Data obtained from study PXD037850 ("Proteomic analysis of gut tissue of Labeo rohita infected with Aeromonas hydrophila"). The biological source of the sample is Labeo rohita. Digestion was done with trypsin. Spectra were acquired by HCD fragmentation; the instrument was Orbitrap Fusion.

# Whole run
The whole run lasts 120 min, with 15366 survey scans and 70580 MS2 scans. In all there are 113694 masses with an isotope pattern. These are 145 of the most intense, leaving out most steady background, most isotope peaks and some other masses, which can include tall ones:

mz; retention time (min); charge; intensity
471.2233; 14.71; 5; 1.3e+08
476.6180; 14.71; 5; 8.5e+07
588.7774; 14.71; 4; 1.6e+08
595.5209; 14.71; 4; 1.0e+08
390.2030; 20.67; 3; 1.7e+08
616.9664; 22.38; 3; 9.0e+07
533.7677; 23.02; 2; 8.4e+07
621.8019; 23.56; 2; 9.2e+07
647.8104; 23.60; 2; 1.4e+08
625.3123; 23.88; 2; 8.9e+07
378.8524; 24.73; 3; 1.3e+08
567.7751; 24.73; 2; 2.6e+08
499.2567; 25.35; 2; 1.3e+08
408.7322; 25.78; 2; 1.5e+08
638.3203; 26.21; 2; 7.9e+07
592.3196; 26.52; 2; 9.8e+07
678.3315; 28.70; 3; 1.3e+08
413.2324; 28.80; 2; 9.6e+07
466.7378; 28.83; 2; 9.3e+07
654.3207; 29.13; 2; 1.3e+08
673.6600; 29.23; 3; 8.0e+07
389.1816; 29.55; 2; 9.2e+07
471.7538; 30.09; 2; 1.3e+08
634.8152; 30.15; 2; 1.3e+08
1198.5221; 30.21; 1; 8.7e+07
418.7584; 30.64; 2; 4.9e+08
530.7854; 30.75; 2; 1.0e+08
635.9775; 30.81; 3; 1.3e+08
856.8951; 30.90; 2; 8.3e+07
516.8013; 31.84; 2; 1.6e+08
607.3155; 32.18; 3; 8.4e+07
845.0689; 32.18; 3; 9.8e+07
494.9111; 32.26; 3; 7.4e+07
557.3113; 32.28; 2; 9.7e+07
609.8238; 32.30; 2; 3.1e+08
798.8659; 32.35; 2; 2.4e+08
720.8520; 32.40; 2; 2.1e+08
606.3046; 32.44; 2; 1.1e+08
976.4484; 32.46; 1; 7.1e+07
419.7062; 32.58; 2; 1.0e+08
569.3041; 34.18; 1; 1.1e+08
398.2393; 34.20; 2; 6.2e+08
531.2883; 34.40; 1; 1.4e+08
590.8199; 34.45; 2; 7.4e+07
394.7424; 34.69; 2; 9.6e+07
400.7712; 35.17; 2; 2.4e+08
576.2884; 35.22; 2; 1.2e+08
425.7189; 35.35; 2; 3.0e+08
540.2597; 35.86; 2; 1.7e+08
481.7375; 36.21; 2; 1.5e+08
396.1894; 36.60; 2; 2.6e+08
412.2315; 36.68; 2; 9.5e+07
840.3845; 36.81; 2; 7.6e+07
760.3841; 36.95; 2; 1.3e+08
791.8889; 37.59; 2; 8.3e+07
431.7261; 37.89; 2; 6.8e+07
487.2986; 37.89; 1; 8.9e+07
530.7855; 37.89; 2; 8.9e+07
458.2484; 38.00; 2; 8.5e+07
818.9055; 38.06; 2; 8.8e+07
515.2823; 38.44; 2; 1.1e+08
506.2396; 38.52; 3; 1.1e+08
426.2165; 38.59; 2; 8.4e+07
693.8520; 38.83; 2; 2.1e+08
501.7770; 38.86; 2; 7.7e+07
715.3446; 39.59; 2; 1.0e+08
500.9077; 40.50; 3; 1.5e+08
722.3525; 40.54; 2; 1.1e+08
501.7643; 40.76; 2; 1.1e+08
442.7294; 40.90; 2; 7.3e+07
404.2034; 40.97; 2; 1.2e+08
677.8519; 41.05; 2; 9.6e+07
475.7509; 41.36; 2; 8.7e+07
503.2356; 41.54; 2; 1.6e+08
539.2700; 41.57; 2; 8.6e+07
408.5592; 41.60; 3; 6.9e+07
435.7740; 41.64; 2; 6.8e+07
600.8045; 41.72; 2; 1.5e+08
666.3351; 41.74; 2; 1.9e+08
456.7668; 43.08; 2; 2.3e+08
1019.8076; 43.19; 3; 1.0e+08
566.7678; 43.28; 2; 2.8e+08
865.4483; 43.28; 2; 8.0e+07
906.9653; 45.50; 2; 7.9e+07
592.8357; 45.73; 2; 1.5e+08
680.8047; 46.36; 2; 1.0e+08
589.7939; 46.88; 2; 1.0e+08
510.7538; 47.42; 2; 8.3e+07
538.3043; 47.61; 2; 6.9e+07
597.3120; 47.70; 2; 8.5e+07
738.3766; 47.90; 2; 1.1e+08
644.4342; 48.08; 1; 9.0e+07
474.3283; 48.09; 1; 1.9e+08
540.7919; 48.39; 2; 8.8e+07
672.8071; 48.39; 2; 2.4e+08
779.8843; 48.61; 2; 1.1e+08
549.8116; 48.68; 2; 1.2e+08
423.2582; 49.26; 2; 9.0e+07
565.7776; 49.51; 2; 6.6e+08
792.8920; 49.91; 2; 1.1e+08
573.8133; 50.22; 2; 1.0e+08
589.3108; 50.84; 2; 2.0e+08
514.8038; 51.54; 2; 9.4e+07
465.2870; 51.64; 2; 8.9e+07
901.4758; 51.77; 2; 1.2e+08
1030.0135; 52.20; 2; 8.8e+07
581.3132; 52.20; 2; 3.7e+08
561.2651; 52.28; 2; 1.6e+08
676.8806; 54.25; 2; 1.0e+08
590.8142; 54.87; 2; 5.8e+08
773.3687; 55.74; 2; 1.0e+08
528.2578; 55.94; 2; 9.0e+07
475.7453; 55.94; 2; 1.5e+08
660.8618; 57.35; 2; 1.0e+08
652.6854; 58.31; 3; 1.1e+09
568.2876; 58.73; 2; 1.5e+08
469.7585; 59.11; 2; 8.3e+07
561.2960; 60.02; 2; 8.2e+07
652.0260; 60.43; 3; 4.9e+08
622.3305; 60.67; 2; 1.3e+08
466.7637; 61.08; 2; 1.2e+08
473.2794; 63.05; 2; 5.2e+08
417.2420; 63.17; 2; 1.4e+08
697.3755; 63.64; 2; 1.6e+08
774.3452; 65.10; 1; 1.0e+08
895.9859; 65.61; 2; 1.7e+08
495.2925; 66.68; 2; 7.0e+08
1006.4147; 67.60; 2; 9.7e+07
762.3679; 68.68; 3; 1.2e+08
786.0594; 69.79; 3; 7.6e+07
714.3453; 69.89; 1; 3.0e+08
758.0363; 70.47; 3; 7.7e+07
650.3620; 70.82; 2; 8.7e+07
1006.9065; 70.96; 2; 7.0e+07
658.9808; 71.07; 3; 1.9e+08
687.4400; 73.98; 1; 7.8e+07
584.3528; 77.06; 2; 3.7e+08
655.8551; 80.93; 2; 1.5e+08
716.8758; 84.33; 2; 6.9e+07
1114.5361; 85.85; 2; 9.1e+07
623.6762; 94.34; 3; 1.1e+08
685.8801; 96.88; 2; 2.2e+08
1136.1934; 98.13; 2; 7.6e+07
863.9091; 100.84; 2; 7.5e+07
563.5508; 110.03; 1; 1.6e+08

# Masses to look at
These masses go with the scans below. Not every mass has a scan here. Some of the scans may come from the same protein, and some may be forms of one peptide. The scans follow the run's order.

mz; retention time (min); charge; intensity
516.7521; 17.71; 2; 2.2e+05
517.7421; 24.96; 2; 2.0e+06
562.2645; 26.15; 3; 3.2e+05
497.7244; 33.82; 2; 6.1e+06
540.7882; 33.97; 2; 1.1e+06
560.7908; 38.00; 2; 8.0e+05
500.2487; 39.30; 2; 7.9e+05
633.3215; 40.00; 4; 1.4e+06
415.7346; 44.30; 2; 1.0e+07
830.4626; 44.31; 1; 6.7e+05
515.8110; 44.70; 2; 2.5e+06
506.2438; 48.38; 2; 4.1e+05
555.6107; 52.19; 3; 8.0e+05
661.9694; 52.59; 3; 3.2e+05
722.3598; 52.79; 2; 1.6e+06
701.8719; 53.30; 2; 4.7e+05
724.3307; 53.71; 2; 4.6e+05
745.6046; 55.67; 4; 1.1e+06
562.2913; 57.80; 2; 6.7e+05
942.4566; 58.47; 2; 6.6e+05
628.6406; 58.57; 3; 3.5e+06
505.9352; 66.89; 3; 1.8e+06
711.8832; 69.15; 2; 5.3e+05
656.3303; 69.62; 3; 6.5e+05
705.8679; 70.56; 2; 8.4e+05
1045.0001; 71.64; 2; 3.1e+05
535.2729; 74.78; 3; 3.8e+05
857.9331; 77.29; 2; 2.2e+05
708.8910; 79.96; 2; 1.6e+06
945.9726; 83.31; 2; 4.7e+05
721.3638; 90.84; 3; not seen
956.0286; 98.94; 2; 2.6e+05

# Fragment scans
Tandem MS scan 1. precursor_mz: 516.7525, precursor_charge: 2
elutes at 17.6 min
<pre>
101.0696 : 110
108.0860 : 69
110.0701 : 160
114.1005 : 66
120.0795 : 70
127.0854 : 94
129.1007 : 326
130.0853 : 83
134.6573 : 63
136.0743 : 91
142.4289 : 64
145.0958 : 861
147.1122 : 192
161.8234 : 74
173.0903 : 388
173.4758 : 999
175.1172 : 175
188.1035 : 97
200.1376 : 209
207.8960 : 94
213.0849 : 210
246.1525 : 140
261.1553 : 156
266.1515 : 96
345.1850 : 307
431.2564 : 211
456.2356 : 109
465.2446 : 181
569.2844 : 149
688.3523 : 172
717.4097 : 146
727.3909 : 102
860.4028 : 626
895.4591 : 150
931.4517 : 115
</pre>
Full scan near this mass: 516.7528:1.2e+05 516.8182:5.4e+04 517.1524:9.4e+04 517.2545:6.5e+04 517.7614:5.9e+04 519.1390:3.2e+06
Best match: TAGDQEGLNK
ID confidence: confident
From: DC-STAMP domain-containing protein 2 (H4Q32_017524, A0ABQ8LXP1)
Marked peaks: 147.11 [y1], 261.16 [y2], 431.26 [y4], 688.35 [y6], 860.40 [y8], 931.45 [y9], 173.09 [b2], 129.10 [y1-H2O], 130.09 [y1-NH3], 145.10 [a2], 101.07 [immonium Q]

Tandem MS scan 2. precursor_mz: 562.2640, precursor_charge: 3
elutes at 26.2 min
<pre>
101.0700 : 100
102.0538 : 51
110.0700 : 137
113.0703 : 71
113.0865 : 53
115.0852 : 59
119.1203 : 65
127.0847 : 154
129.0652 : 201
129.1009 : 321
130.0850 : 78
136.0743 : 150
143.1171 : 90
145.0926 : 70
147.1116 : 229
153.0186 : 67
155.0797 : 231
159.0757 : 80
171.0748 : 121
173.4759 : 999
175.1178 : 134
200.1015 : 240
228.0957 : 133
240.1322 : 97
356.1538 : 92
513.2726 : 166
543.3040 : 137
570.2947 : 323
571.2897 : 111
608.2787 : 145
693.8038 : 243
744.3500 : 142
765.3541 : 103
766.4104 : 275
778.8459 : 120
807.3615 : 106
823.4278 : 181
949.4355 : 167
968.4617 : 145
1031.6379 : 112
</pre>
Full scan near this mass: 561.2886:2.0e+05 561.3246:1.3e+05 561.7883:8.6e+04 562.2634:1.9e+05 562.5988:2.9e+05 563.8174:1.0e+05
Best match: AGAVGNHEGEGESEITK
ID confidence: fairly confident
From: Methionine aminopeptidase 2 (METAP2, A0ABQ8LE98)
Marked peaks: 147.11 [y1], 949.44 [y9], 608.28 [y11++], 693.80 [y13++], 778.85 [y15++], 807.36 [y16++], 129.07 [b2], 200.10 [b3], 129.10 [y1-H2O], 130.09 [y1-NH3], 101.07 [a2], 102.05 [immonium E], 110.07 [immonium H]

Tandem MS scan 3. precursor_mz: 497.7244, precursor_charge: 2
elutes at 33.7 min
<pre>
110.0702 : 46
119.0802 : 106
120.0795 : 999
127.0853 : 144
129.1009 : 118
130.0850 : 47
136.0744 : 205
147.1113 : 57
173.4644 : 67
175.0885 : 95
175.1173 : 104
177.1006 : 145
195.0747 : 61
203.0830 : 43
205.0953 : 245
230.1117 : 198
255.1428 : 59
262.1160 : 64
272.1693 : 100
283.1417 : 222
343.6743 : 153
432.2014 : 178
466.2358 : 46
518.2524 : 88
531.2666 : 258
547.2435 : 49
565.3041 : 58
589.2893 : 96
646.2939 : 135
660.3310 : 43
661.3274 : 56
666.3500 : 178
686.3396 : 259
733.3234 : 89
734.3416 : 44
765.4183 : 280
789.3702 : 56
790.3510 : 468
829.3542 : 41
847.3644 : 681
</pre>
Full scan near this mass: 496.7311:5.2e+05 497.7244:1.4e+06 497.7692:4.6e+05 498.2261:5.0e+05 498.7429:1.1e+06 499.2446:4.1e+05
Best match: FGGSDVC[Carbamidomethyl]PR
ID confidence: confident
From: Cysteine and glycine-rich protein 1 (H4Q32_016027, A0ABQ8LGZ6)
Marked peaks: 175.12 [y1], 272.17 [y2], 432.20 [y3], 531.27 [y4], 646.29 [y5], 733.32 [y6], 790.35 [y7], 847.36 [y8], 205.10 [b2], 262.12 [b3], 255.14 [y2-NH3], 829.35 [y8-H2O], 177.10 [a2], 120.08 [immonium F]

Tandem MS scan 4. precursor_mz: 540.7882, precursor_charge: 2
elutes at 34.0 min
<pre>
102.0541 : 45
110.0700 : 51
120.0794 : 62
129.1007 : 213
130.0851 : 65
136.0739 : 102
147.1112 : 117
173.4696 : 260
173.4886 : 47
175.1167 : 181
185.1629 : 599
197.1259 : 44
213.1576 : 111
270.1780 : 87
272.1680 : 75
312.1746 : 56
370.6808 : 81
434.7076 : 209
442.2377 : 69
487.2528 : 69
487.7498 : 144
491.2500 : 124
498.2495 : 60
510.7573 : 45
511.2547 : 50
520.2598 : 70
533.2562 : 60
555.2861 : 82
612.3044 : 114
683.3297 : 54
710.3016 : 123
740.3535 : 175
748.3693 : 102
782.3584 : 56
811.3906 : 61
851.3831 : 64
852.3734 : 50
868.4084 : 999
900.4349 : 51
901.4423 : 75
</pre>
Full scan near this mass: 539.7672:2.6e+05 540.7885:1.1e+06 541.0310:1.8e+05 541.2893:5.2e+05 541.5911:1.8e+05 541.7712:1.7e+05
Best match: VIGAGNAWHR
ID confidence: confident
From: Cysteine and glycine-rich protein 1 (H4Q32_016027, A0ABQ8LGZ6)
Marked peaks: 175.12 [y1], 312.17 [y2], 498.25 [y3], 683.33 [y5], 740.35 [y6], 370.68 [y6++], 811.39 [y7], 868.41 [y8], 434.71 [y8++], 491.25 [y9++], 213.16 [b2], 270.18 [b3], 851.38 [y8-NH3], 185.16 [a2], 110.07 [immonium H]

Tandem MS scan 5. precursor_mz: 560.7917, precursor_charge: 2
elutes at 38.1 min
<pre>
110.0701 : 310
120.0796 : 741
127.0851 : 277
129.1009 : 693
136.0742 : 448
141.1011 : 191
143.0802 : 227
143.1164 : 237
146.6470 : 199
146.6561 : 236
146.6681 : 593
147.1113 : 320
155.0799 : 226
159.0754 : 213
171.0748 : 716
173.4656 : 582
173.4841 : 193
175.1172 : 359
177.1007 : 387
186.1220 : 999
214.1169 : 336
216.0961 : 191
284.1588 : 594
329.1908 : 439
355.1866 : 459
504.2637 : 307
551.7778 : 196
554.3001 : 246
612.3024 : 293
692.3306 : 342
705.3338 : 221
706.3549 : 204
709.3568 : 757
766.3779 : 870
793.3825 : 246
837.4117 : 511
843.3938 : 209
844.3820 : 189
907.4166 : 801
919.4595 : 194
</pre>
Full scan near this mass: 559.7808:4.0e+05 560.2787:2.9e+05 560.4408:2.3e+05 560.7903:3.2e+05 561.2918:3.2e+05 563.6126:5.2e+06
Best match: [Carbamidomethyl]-TVPGPPGEPGR
ID confidence: fairly confident
From: Collagen alpha-1(XIV) chain-like protein (ROHU_019518, A0A498N8X5)
Marked peaks: 175.12 [y1], 329.19 [y3], 612.30 [y6], 709.36 [y7], 355.19 [y7++], 766.38 [y8], 159.08 [b1], 692.33 [y7-NH3], 551.78 [prec-H2O++]

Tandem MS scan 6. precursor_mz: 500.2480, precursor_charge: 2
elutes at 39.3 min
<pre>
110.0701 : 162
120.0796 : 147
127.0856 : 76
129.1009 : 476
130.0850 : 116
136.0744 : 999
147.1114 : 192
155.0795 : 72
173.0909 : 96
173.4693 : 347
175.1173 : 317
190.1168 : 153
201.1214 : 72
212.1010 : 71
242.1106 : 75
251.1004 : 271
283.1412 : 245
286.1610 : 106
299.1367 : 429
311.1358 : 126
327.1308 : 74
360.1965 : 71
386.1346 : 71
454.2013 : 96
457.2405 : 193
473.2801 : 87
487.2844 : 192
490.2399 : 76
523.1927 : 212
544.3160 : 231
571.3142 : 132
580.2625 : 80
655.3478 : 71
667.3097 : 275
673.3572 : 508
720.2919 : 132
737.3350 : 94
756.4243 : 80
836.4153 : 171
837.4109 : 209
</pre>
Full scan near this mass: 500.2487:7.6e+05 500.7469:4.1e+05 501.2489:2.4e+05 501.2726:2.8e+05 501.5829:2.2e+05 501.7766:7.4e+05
Best match: YYEALANR
ID confidence: confident
From: D-aminoacyl-tRNA deacylase (ROHU_022513, A0A498N4Q4)
Marked peaks: 175.12 [y1], 360.20 [y3], 473.28 [y4], 544.32 [y5], 673.36 [y6], 836.42 [y7], 327.13 [b2], 655.35 [y6-H2O], 299.14 [a2], 136.07 [immonium Y]

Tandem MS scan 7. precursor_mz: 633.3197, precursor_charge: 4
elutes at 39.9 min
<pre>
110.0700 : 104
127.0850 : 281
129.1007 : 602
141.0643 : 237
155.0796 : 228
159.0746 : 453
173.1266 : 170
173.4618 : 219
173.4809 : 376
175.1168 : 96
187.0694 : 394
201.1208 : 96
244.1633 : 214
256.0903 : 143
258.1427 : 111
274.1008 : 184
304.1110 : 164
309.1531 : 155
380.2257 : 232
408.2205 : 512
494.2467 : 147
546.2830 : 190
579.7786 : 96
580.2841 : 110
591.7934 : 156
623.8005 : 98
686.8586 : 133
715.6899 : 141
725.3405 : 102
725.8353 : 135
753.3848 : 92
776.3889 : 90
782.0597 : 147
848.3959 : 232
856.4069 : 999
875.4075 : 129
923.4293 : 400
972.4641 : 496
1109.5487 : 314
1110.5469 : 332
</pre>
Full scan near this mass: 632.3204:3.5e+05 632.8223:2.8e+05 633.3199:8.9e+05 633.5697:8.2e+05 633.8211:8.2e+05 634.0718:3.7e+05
Best match: GESLGIKPVEAPDHQPTNNPNTSK
ID confidence: fairly confident
From: Cysteine and glycine-rich protein 1 (H4Q32_016027, A0ABQ8LGZ6)
Marked peaks: 546.28 [y5], 875.41 [y8], 972.46 [y9], 923.43 [y17++], 782.06 [y22+++], 187.07 [b2], 274.10 [b3], 129.10 [y1-H2O], 256.09 [b3-H2O], 159.07 [a2], 258.14 [int. SLG], 110.07 [immonium H]

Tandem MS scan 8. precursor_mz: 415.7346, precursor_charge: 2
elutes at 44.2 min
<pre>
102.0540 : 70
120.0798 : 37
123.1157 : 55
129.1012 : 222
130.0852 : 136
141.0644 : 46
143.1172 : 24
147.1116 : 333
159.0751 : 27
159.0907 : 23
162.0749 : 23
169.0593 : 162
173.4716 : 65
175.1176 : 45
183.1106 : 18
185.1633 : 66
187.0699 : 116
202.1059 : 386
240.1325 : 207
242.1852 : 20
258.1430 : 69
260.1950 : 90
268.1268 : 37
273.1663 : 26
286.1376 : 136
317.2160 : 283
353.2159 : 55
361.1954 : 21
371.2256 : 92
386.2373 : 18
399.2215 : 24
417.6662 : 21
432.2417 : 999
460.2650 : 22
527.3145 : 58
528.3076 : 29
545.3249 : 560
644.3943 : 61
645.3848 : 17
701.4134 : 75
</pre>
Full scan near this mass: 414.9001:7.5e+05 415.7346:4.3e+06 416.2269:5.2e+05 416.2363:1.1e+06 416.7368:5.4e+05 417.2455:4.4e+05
Best match: DAVIDAVK
ID confidence: confident
From: Collagen alpha-1(XIV) chain-like protein (ROHU_019518, A0A498N8X5)
Marked peaks: 147.11 [y1], 317.22 [y3], 432.24 [y4], 545.32 [y5], 273.17 [y5++], 644.39 [y6], 187.07 [b2], 286.14 [b3], 399.22 [b4], 129.10 [y1-H2O], 130.09 [y1-NH3], 527.31 [y5-H2O], 169.06 [b2-H2O], 268.13 [b3-H2O], 159.08 [a2], 258.14 [a3], 371.23 [a4]

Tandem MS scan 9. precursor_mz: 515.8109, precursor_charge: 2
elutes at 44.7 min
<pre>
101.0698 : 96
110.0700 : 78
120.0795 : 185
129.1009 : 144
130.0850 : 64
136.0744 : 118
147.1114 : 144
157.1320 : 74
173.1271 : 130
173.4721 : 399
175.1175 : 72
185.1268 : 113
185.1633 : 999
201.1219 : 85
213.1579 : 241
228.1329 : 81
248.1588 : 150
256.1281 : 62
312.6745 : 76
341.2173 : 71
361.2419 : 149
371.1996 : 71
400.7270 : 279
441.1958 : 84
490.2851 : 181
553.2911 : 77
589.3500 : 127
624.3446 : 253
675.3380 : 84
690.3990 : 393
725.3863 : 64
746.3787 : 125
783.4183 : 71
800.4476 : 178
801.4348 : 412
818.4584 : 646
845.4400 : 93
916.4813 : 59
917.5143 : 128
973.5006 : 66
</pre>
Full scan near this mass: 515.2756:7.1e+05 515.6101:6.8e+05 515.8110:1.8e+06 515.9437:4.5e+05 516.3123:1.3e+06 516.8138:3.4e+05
Best match: LVQTVELTK
ID confidence: confident
From: Glia maturation factor (ROHU_033631, A0A498LA25)
Marked peaks: 147.11 [y1], 248.16 [y2], 361.24 [y3], 490.29 [y4], 589.35 [y5], 690.40 [y6], 818.46 [y7], 917.51 [y8], 213.16 [b2], 341.22 [b3], 129.10 [y1-H2O], 130.09 [y1-NH3], 800.45 [y7-H2O], 801.43 [y7-NH3], 400.73 [y7-H2O++], 185.16 [a2], 228.13 [int. VQ], 101.07 [immonium Q]
Apparently also in the isolation window: LSSVSPTFTPGVHSK, 3+, precursor 515.28. Ions: 201.12 [b2], 371.20 [y3], 624.34 [y6], 725.39 [y7], 973.50 [y9]

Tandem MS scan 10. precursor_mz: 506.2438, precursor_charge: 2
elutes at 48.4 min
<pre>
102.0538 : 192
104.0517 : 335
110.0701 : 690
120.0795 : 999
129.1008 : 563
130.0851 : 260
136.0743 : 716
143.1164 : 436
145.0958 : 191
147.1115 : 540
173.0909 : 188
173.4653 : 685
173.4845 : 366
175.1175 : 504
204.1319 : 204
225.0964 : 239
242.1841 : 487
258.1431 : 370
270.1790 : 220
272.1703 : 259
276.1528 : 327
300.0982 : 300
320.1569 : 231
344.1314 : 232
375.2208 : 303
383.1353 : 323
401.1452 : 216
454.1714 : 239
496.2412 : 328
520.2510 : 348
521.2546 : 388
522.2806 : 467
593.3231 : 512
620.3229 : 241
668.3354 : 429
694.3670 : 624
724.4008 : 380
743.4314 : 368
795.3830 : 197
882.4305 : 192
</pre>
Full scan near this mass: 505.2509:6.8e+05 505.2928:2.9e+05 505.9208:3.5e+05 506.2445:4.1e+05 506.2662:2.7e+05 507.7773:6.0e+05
Best match: EGMTAFVEK
ID confidence: confident
From: Enoyl-CoA hydratase, mitochondrial (H4Q32_009207, A0ABQ8M4J2)
Marked peaks: 147.11 [y1], 276.15 [y2], 375.22 [y3], 593.32 [y5], 694.37 [y6], 882.43 [y8], 129.10 [y1-H2O], 130.09 [y1-NH3], 258.14 [y2-H2O], 300.10 [b3-H2O], 401.15 [b4-H2O], 102.05 [a1], 320.16 [int. TAF], 104.05 [immonium M], 120.08 [immonium F]

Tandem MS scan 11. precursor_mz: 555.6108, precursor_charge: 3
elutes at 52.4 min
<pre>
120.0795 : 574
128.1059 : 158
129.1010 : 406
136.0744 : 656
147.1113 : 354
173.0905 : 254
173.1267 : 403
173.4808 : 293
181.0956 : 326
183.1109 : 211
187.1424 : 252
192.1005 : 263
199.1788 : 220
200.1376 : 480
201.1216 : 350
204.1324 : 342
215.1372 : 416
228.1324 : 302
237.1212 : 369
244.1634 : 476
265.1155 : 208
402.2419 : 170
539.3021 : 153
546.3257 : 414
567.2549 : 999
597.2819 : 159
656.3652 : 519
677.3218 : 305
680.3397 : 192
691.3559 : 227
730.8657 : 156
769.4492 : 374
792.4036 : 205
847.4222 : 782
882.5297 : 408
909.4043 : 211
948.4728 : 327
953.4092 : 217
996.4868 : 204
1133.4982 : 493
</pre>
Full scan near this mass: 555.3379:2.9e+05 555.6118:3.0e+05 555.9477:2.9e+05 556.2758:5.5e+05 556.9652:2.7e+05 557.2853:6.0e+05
Best match: none found

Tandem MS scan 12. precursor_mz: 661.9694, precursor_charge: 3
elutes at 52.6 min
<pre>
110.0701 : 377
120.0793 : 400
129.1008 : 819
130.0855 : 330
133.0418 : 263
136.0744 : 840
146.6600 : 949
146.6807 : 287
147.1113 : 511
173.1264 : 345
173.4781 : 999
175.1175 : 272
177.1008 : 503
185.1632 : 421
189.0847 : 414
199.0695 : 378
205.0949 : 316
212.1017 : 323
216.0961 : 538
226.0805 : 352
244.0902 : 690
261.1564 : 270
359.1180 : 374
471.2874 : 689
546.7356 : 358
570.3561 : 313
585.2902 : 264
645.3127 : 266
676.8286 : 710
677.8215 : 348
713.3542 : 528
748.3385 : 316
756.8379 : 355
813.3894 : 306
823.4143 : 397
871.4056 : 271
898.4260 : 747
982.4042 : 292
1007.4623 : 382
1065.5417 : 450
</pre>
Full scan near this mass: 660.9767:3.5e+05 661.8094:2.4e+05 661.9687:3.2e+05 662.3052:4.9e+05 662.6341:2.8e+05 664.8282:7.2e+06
Best match: NEDIC[Carbamidomethyl]PSTHNMDVPNIK
ID confidence: fairly confident
From: Solute carrier family facilitated glucose transporter member 2 (ROHU_033197, A0A498LBV9)
Marked peaks: 147.11 [y1], 471.29 [y4], 570.36 [y5], 676.83 [y12++], 756.84 [y13++], 813.39 [y14++], 244.09 [b2], 359.12 [b3], 129.10 [y1-H2O], 130.09 [y1-NH3], 226.08 [b2-H2O], 216.10 [a2], 110.07 [immonium H], 133.04 [immonium C(cam)]

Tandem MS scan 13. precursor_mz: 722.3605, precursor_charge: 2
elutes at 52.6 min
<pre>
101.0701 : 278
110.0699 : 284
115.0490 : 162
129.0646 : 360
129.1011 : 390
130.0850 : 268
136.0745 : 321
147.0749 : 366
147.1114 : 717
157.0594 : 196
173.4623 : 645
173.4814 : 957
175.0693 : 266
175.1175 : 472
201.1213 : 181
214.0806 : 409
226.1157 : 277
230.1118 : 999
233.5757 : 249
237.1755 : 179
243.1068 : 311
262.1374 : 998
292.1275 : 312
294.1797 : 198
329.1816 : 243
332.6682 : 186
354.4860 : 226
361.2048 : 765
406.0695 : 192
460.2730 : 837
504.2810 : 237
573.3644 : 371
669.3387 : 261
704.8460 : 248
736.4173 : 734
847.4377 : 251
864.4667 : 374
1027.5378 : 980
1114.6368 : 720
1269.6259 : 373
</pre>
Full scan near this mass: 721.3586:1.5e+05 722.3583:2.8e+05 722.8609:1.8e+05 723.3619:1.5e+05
Best match: SSGGQYQYIVVDK
ID confidence: confident
From: Enoyl-CoA hydratase, mitochondrial (H4Q32_009207, A0ABQ8M4J2)
Marked peaks: 147.11 [y1], 262.14 [y2], 361.20 [y3], 460.27 [y4], 736.42 [y6], 864.47 [y7], 1027.54 [y8], 1269.63 [y11], 175.07 [b2], 129.10 [y1-H2O], 130.09 [y1-NH3], 157.06 [b2-H2O], 214.08 [b3-H2O], 147.07 [a2], 115.05 [int. GG], 243.11 [int. GGQ], 292.13 [int. QY], 504.28 [int. QYIV], 101.07 [immonium Q], 136.07 [immonium Y]

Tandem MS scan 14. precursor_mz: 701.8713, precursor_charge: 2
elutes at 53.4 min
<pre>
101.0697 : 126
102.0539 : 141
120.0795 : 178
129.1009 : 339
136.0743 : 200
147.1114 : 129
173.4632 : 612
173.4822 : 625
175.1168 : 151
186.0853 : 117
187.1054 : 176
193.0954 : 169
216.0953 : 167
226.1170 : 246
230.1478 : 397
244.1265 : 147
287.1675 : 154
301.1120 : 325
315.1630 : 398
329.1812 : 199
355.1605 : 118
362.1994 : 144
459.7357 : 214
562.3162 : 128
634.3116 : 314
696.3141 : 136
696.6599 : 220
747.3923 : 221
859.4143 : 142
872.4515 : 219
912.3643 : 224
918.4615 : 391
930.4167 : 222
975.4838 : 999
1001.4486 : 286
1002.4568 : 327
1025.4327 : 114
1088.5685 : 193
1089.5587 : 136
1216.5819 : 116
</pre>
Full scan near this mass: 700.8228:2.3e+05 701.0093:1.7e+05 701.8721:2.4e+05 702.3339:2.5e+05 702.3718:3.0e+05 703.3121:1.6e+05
Best match: VSGAIGPC[Carbamidomethyl]VSLNTK
ID confidence: confident
From: D-aminoacyl-tRNA deacylase (ROHU_022513, A0A498N4Q4)
Marked peaks: 147.11 [y1], 362.20 [y3], 562.32 [y5], 918.46 [y8], 459.74 [y8++], 975.48 [y9], 1088.57 [y10], 187.11 [b2], 244.13 [b3], 315.16 [b4], 129.10 [y1-H2O], 230.15 [y2-H2O], 226.12 [b3-H2O], 287.17 [a4], 216.10 [int. SGA], 329.18 [int. LNT]

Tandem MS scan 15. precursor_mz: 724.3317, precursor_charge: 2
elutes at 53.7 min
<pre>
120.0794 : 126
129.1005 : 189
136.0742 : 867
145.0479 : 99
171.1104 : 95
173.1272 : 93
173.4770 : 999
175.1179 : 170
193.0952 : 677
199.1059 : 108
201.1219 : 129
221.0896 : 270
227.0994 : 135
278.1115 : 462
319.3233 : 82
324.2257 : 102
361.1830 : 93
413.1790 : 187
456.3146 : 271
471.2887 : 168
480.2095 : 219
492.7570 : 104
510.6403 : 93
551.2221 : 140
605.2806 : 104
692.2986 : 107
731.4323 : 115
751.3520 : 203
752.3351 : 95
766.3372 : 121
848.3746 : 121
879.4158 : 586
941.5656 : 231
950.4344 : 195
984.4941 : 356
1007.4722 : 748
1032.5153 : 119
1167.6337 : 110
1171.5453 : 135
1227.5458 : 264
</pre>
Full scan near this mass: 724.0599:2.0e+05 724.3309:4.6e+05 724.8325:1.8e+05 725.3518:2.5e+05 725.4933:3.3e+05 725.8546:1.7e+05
Best match: GYGYGAGAGTLSMDK
ID confidence: fairly confident
From: Cysteine and glycine-rich protein 1 (H4Q32_016027, A0ABQ8LGZ6)
Marked peaks: 480.21 [y4], 751.35 [y7], 879.42 [y9], 1007.47 [y11], 1227.55 [y13], 221.09 [b2], 278.11 [b3], 129.10 [y1-H2O], 605.28 [y13-H2O++], 551.22 [b6-H2O], 950.43 [b11-H2O], 193.10 [a2], 173.13 [int. LS-CO], 201.12 [int. LS], 136.07 [immonium Y]

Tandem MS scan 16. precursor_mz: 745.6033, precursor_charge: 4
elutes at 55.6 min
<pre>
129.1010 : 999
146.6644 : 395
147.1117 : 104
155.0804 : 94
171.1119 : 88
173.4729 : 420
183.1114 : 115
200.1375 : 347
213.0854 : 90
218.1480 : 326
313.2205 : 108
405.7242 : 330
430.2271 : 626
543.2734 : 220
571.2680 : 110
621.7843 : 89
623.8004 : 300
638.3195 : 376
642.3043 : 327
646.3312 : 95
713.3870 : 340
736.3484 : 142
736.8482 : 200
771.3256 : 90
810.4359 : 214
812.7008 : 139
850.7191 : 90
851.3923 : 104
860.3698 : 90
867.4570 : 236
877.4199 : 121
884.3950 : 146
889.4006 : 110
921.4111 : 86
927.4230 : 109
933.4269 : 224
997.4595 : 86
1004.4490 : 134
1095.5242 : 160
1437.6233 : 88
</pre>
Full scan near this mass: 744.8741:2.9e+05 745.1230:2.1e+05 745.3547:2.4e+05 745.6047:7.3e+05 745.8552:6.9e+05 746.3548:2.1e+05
Best match: unidentified

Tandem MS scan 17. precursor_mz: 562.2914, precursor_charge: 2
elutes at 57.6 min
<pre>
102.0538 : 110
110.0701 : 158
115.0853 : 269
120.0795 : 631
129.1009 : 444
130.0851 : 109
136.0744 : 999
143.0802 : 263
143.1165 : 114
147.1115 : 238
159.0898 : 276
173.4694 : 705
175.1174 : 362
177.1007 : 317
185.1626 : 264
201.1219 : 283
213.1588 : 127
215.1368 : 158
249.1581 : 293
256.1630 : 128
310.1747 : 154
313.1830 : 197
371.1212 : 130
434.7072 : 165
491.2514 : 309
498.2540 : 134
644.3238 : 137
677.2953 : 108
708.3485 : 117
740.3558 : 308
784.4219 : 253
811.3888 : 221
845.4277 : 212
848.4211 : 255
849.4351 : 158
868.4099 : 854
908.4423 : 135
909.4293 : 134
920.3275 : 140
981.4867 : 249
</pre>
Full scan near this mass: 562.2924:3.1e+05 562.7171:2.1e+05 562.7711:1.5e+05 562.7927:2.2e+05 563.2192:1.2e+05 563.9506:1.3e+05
Compared with scan 4, the neutral mass is about 43.01 Da heavier. Recurring here: scan 4's y1, y3, y6, y7, y8, y8++ and y9++. Moved by the same mass: that scan's b2 to 256.16, b3 to 313.18.
Best match: [Carbamyl]-VIGAGNAWHR
ID confidence: fairly confident
From: Cysteine and glycine-rich protein 1 (H4Q32_016027, A0ABQ8LGZ6)
Marked peaks: 175.12 [y1], 498.25 [y3], 740.36 [y6], 811.39 [y7], 868.41 [y8], 434.71 [y8++], 981.49 [y9], 491.25 [y9++], 143.08 [b1], 256.16 [b2], 313.18 [b3], 115.09 [a1], 110.07 [immonium H], 159.09 [immonium W]

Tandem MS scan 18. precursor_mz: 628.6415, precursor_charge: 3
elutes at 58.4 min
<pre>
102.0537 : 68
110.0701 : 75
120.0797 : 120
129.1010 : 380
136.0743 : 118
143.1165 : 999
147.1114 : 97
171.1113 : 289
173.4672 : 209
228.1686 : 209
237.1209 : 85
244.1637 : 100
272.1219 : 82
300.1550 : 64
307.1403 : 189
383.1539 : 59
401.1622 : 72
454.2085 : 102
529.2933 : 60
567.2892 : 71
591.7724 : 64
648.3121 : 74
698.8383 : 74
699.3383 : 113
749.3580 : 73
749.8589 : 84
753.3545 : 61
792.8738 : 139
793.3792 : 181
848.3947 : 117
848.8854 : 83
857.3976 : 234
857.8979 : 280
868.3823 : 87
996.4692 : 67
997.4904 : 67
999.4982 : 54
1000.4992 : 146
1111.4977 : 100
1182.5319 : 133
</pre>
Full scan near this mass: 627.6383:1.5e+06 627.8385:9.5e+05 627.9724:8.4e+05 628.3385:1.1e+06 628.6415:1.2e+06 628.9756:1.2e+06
Best match: GLESTTLADKDGEIFC[Carbamidomethyl]K
ID confidence: confident
From: Cysteine and glycine-rich protein 1 (H4Q32_016027, A0ABQ8LGZ6)
Marked peaks: 147.11 [y1], 307.14 [y2], 454.21 [y3], 567.29 [y4], 753.35 [y6], 868.38 [y7], 996.47 [y8], 1111.50 [y9], 1182.53 [y10], 591.77 [y10++], 648.31 [y11++], 698.84 [y12++], 749.36 [y13++], 792.87 [y14++], 857.40 [y15++], 171.11 [b2], 300.16 [b3], 129.10 [y1-H2O], 848.39 [y15-H2O++], 848.89 [y15-NH3++], 999.50 [b10-NH3], 143.12 [a2], 102.05 [immonium E], 120.08 [immonium F], 699.34 [y12++ M+1], 749.86 [y13++ M+1], 793.38 [y14++ M+1], 857.90 [y15++ M+1]

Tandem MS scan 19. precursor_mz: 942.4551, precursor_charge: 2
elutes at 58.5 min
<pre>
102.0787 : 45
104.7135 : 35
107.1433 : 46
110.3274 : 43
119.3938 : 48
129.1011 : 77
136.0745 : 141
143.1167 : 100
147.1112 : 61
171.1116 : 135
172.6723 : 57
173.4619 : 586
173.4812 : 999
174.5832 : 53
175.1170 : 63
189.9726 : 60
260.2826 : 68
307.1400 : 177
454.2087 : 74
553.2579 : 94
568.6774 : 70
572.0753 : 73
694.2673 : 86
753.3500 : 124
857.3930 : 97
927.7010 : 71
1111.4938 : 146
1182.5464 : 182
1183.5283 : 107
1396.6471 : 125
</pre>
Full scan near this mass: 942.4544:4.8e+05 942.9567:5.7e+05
Same neutral mass as scan 18, in a different charge state and at about the same time. Shared peaks include that scan's b2, y1, y2, y3, y6, y9, y10 and y15++.
Best match: GLESTTLADKDGEIFC[Carbamidomethyl]K
ID confidence: fairly confident
From: Cysteine and glycine-rich protein 1 (H4Q32_016027, A0ABQ8LGZ6)
Marked peaks: 147.11 [y1], 307.14 [y2], 454.21 [y3], 753.35 [y6], 1111.49 [y9], 1182.55 [y10], 1396.65 [y12], 857.39 [y15++], 171.11 [b2], 129.10 [y1-H2O], 143.12 [a2]

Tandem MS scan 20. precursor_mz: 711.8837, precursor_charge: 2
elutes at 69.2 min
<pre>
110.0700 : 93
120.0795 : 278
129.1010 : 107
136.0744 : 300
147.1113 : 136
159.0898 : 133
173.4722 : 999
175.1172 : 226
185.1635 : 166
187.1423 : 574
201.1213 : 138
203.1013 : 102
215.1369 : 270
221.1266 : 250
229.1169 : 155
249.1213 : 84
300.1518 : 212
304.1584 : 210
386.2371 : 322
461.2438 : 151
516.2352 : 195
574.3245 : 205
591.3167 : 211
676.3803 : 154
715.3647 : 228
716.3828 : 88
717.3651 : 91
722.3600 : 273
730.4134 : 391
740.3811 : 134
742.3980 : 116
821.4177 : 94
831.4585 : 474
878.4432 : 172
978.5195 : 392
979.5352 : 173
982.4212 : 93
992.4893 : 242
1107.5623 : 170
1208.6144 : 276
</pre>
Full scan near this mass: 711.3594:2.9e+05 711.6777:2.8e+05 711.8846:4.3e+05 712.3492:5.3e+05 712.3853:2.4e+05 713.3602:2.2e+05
Best match: TLTEFTGVITQGR
ID confidence: confident
From: Adipocyte enhancer-binding protein 1 (H4Q32_006981, A0ABQ8MEX2)
Marked peaks: 175.12 [y1], 461.24 [y4], 574.32 [y5], 730.41 [y7], 831.46 [y8], 978.52 [y9], 1107.56 [y10], 1208.61 [y11], 215.14 [b2], 187.14 [a2], 120.08 [immonium F]

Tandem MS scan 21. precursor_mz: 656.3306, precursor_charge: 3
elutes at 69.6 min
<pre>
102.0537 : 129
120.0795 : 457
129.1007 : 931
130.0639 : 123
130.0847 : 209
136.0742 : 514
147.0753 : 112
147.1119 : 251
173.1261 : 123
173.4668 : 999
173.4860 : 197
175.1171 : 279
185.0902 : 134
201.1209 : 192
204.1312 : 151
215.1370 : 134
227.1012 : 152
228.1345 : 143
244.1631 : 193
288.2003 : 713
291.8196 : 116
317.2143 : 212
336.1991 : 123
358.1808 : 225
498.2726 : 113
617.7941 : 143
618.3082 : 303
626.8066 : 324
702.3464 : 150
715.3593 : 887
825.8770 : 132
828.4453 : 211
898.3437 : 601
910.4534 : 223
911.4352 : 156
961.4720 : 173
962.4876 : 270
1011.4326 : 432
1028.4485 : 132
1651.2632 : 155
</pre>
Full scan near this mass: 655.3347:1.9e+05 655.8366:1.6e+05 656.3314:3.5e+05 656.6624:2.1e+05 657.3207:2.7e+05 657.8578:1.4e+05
Best match: DN[Ammonia-loss]GDLREDLKLPEGDLGK
ID confidence: doubtful
From: Solute carrier family facilitated glucose transporter member 2 (ROHU_033197, A0A498LBV9), if the peptide is right
Marked peaks: 147.11 [y1], 204.13 [y2], 317.21 [y3], 618.31 [y6], 715.36 [y7], 358.18 [y7++], 828.45 [y8], 898.34 [b8], 1011.43 [b9], 626.81 [b11++], 825.88 [b15++], 129.10 [y1-H2O], 130.08 [y1-NH3], 617.79 [b11-H2O++], 102.05 [immonium E]

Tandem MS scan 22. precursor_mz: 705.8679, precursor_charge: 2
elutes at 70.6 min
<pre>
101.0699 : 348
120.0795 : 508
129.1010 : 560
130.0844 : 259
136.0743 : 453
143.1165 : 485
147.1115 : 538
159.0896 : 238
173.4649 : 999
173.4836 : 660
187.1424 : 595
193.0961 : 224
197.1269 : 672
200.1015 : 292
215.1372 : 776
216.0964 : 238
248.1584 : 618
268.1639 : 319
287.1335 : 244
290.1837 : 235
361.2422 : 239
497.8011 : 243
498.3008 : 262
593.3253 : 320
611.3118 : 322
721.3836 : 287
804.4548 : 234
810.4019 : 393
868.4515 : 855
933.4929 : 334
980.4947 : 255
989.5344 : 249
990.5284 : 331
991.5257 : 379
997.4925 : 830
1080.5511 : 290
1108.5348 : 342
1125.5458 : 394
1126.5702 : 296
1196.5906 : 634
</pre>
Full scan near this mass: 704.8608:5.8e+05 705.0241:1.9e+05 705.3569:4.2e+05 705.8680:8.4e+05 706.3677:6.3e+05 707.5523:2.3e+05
Best match: LTAQEFQTMITK
ID confidence: confident
From: DC-STAMP domain-containing protein 2 (H4Q32_017524, A0ABQ8LXP1)
Marked peaks: 147.11 [y1], 248.16 [y2], 361.24 [y3], 593.33 [y5], 721.38 [y6], 868.45 [y7], 997.49 [y8], 1125.55 [y9], 1196.59 [y10], 215.14 [b2], 129.10 [y1-H2O], 130.08 [y1-NH3], 197.13 [b2-H2O], 268.16 [b3-H2O], 187.14 [a2], 200.10 [int. AQ], 101.07 [immonium Q], 120.08 [immonium F]

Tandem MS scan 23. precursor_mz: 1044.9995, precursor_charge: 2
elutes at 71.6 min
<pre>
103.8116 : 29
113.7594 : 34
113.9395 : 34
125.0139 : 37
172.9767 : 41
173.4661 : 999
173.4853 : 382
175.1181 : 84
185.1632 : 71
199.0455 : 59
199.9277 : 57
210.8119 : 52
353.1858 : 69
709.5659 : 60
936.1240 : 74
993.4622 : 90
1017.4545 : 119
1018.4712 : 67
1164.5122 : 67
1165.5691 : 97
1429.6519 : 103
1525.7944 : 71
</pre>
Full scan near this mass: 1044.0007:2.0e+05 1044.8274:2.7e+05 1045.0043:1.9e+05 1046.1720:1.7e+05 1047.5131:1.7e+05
Best match: none found

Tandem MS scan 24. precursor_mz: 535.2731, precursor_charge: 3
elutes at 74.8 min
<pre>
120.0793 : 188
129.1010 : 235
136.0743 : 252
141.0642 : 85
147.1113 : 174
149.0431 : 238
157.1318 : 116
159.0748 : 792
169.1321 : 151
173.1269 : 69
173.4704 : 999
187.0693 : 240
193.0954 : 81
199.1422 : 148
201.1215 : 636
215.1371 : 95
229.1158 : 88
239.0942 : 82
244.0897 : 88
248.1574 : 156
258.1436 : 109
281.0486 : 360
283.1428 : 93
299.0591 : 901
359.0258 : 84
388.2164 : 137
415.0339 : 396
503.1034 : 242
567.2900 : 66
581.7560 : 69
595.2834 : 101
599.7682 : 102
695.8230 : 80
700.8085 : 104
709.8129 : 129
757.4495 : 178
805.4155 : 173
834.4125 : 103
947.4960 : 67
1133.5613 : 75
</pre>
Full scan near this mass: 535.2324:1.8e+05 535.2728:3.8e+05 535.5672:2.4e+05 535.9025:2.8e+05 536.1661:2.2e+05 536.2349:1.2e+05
Best match: DIIEDAIDDKLDTK
ID confidence: fairly confident
From: Syntaxin-binding protein 1 (ROHU_029393, A0A498LXI8)
Marked peaks: 147.11 [y1], 248.16 [y2], 834.41 [y7], 947.50 [y8], 1133.56 [y10], 229.12 [b2], 129.10 [y1-H2O], 201.12 [a2]

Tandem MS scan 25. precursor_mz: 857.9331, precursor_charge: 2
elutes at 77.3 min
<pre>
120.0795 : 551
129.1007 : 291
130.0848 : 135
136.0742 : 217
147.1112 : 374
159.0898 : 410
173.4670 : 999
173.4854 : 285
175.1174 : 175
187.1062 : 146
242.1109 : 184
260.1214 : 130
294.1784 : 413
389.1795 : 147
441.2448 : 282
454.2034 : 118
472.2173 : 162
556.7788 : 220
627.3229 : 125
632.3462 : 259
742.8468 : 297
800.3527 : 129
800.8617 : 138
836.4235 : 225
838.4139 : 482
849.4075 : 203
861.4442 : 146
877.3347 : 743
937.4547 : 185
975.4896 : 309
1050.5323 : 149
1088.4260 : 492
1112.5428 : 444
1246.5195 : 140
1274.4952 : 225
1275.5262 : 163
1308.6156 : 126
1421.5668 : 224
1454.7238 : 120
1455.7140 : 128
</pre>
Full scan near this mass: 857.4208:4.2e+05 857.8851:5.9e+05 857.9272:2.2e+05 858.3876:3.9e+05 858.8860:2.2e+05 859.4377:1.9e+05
Best match: not identified

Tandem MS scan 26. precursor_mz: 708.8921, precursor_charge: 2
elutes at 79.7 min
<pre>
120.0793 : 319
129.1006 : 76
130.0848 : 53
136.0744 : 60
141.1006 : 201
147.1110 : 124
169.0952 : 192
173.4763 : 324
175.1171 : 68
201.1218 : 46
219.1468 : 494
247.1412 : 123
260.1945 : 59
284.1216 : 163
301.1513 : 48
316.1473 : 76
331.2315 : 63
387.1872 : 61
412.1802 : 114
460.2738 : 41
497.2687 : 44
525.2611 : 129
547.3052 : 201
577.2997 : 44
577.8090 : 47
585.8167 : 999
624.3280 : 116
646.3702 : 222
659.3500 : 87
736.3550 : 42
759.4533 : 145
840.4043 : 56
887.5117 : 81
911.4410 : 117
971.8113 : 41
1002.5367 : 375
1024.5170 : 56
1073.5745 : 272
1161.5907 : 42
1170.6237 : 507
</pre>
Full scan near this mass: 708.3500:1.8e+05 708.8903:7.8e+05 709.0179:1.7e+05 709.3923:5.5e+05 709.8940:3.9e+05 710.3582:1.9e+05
Best match: VFPADQLVSEAIK
ID confidence: confident
From: Enoyl-CoA hydratase, mitochondrial (H4Q32_009207, A0ABQ8M4J2)
Marked peaks: 147.11 [y1], 260.19 [y2], 331.23 [y3], 460.27 [y4], 547.31 [y5], 646.37 [y6], 759.45 [y7], 887.51 [y8], 1002.54 [y9], 1073.57 [y10], 1170.62 [y11], 585.82 [y11++], 659.35 [y12++], 247.14 [b2], 129.10 [y1-H2O], 130.08 [y1-NH3], 577.30 [y11-NH3++], 219.15 [a2], 141.10 [int. PA-CO], 169.10 [int. PA], 284.12 [int. PAD], 316.15 [int. VSE], 412.18 [int. PADQ], 525.26 [int. PADQL], 624.33 [int. PADQLV], 120.08 [immonium F]

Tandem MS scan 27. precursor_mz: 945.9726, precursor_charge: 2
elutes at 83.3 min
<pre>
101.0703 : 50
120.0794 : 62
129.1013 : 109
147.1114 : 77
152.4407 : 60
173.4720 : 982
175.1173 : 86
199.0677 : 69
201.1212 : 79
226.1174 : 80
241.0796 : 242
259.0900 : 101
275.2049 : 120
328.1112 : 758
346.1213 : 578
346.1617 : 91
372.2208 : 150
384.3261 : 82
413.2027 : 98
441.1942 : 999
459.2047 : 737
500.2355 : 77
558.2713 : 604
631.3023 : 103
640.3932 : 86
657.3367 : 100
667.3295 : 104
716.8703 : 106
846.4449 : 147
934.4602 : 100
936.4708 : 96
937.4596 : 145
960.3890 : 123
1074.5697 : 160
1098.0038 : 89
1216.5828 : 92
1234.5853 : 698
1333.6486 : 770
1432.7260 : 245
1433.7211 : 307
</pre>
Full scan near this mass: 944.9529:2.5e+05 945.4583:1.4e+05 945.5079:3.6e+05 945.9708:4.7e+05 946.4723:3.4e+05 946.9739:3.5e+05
Best match: [Acetyl]-SESLVVC[Carbamidomethyl]EVDEDLVKK
ID confidence: confident
From: Glia maturation factor (ROHU_033631, A0A498LA25)
Marked peaks: 147.11 [y1], 275.20 [y2], 846.44 [y7], 1234.59 [y10], 1333.65 [y11], 667.33 [y11++], 1432.73 [y12], 716.87 [y12++], 259.09 [b2], 346.12 [b3], 459.20 [b4], 558.27 [b5], 657.34 [b6], 129.10 [y1-H2O], 1216.58 [y10-H2O], 241.08 [b2-H2O], 328.11 [b3-H2O], 441.19 [b4-H2O], 201.12 [int. SL], 1433.72 [y12 M+1]

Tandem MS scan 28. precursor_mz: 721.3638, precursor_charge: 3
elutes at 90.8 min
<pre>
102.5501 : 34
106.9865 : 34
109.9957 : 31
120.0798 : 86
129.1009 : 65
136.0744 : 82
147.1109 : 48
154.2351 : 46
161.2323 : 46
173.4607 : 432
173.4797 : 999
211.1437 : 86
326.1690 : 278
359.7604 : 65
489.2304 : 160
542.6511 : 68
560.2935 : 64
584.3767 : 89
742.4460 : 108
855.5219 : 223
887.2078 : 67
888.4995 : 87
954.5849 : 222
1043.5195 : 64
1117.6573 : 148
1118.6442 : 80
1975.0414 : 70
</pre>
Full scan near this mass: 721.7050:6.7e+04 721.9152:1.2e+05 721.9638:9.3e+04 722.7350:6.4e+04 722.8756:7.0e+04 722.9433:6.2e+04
Best match: unassigned

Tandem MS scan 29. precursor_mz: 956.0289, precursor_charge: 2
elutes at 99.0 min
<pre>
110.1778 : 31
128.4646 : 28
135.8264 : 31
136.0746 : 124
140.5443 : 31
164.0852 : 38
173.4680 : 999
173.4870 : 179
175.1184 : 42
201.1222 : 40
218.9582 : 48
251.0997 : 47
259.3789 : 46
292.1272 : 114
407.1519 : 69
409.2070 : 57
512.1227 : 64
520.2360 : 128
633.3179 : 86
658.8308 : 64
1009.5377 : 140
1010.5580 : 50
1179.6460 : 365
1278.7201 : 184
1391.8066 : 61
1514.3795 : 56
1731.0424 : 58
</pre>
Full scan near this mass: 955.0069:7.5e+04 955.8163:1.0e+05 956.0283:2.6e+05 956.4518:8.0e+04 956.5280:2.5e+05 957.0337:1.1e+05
Best match: LDYQLVGITDGYLSLLK
ID confidence: fairly confident
From: Solute carrier family facilitated glucose transporter member 2 (ROHU_033197, A0A498LBV9)
Marked peaks: 1009.54 [y9], 1179.65 [y11], 1278.72 [y12], 1391.81 [y13], 520.24 [b4], 633.32 [b5], 201.12 [a2], 407.15 [int. DYQ], 136.07 [immonium Y]

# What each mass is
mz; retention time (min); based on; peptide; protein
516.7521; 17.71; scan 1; TAGDQEGLNK; DC-STAMP domain-containing protein 2 (A0ABQ8LXP1)
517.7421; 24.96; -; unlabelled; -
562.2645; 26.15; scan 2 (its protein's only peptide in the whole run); AGAVGNHEGEGESEITK; METAP2 (rests on one peptide)
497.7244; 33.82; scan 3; FGGSDVC[Carbamidomethyl]PR; Cysteine and glycine-rich protein 1 (A0ABQ8LGZ6)
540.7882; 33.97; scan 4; VIGAGNAWHR; Cysteine and glycine-rich protein 1 (A0ABQ8LGZ6)
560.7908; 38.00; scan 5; [Carbamidomethyl]-TVPGPPGEPGR; Collagen alpha-1(XIV) chain-like protein (A0A498N8X5)
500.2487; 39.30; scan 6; YYEALANR; D-aminoacyl-tRNA deacylase (A0A498N4Q4)
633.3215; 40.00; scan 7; GESLGIKPVEAPDHQPTNNPNTSK; Cysteine and glycine-rich protein 1 (A0ABQ8LGZ6)
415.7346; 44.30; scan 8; DAVIDAVK; Collagen alpha-1(XIV) chain-like protein (A0A498N8X5)
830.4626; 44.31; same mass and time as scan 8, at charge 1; DAVIDAVK; Collagen alpha-1(XIV) chain-like protein (A0A498N8X5)
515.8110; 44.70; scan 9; LVQTVELTK; Glia maturation factor (A0A498LA25)
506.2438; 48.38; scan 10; EGMTAFVEK; Enoyl-CoA hydratase, mitochondrial (A0ABQ8M4J2)
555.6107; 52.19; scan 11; unlabelled; -
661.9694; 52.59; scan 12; NEDIC[Carbamidomethyl]PSTHNMDVPNIK; Solute carrier family facilitated glucose transporter member 2 (A0A498LBV9)
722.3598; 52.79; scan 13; SSGGQYQYIVVDK; Enoyl-CoA hydratase, mitochondrial (A0ABQ8M4J2)
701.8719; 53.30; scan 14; VSGAIGPC[Carbamidomethyl]VSLNTK; D-aminoacyl-tRNA deacylase (A0A498N4Q4)
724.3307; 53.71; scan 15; GYGYGAGAGTLSMDK; Cysteine and glycine-rich protein 1 (A0ABQ8LGZ6)
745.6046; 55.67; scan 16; unlabelled; -
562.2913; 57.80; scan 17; [Carbamyl]-VIGAGNAWHR; Cysteine and glycine-rich protein 1 (A0ABQ8LGZ6)
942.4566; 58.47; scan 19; GLESTTLADKDGEIFC[Carbamidomethyl]K; Cysteine and glycine-rich protein 1 (A0ABQ8LGZ6)
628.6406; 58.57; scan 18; GLESTTLADKDGEIFC[Carbamidomethyl]K; Cysteine and glycine-rich protein 1 (A0ABQ8LGZ6)
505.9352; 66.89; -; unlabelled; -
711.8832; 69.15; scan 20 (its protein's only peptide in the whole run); TLTEFTGVITQGR; Adipocyte enhancer-binding protein 1 (A0ABQ8MEX2) (rests on one peptide)
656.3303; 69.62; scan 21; DN[Ammonia-loss]GDLREDLKLPEGDLGK (only a guess); Solute carrier family facilitated glucose transporter member 2 (A0A498LBV9), if the peptide is right
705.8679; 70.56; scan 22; LTAQEFQTMITK; DC-STAMP domain-containing protein 2 (A0ABQ8LXP1)
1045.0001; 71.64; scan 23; unlabelled; -
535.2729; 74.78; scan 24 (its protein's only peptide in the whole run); DIIEDAIDDKLDTK; Syntaxin-binding protein 1 (A0A498LXI8) (rests on one peptide)
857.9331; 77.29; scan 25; unlabelled; -
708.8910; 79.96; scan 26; VFPADQLVSEAIK; Enoyl-CoA hydratase, mitochondrial (A0ABQ8M4J2)
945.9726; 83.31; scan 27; [Acetyl]-SESLVVC[Carbamidomethyl]EVDEDLVKK; Glia maturation factor (A0A498LA25)
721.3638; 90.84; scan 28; unlabelled; -
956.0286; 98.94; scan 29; LDYQLVGITDGYLSLLK; Solute carrier family facilitated glucose transporter member 2 (A0A498LBV9)

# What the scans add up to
- Scans 1 and 22: 2 peptides of DC-STAMP domain-containing protein 2 (H4Q32_017524, A0ABQ8LXP1). These scans cover residues 703-714 and 722-731 of its 778 residues.
- Scans 3, 4, 7, 15, 17, 18 and 19: 5 peptides of Cysteine and glycine-rich protein 1 (H4Q32_016027, A0ABQ8LGZ6). These scans cover residues 69-107, 112-120, 131-140 and 151-167 of its 206 residues.
- Scans 5 and 8: 2 peptides of Collagen alpha-1(XIV) chain-like protein (ROHU_019518, A0A498N8X5). These scans cover residues 220-227 and 1714-1724 of its 1923 residues.
- Scans 6 and 14: 2 peptides of D-aminoacyl-tRNA deacylase (ROHU_022513, A0A498N4Q4). These scans cover residues 344-351 and 430-443 of its 1026 residues.
- Scans 9 and 27: 2 peptides of Glia maturation factor (ROHU_033631, A0A498LA25). These scans cover residues 2-17 and 75-83 of its 106 residues.
- Scans 10, 13 and 26: 3 peptides of Enoyl-CoA hydratase, mitochondrial (H4Q32_009207, A0ABQ8M4J2). These scans cover residues 29-41, 213-225 and 269-277 of its 285 residues.
- Scans 12 and 29: 2 peptides of Solute carrier family facilitated glucose transporter member 2 (ROHU_033197, A0A498LBV9). These scans cover residues 491-507 and 509-525 of its 576 residues. Scan 21 may belong here too.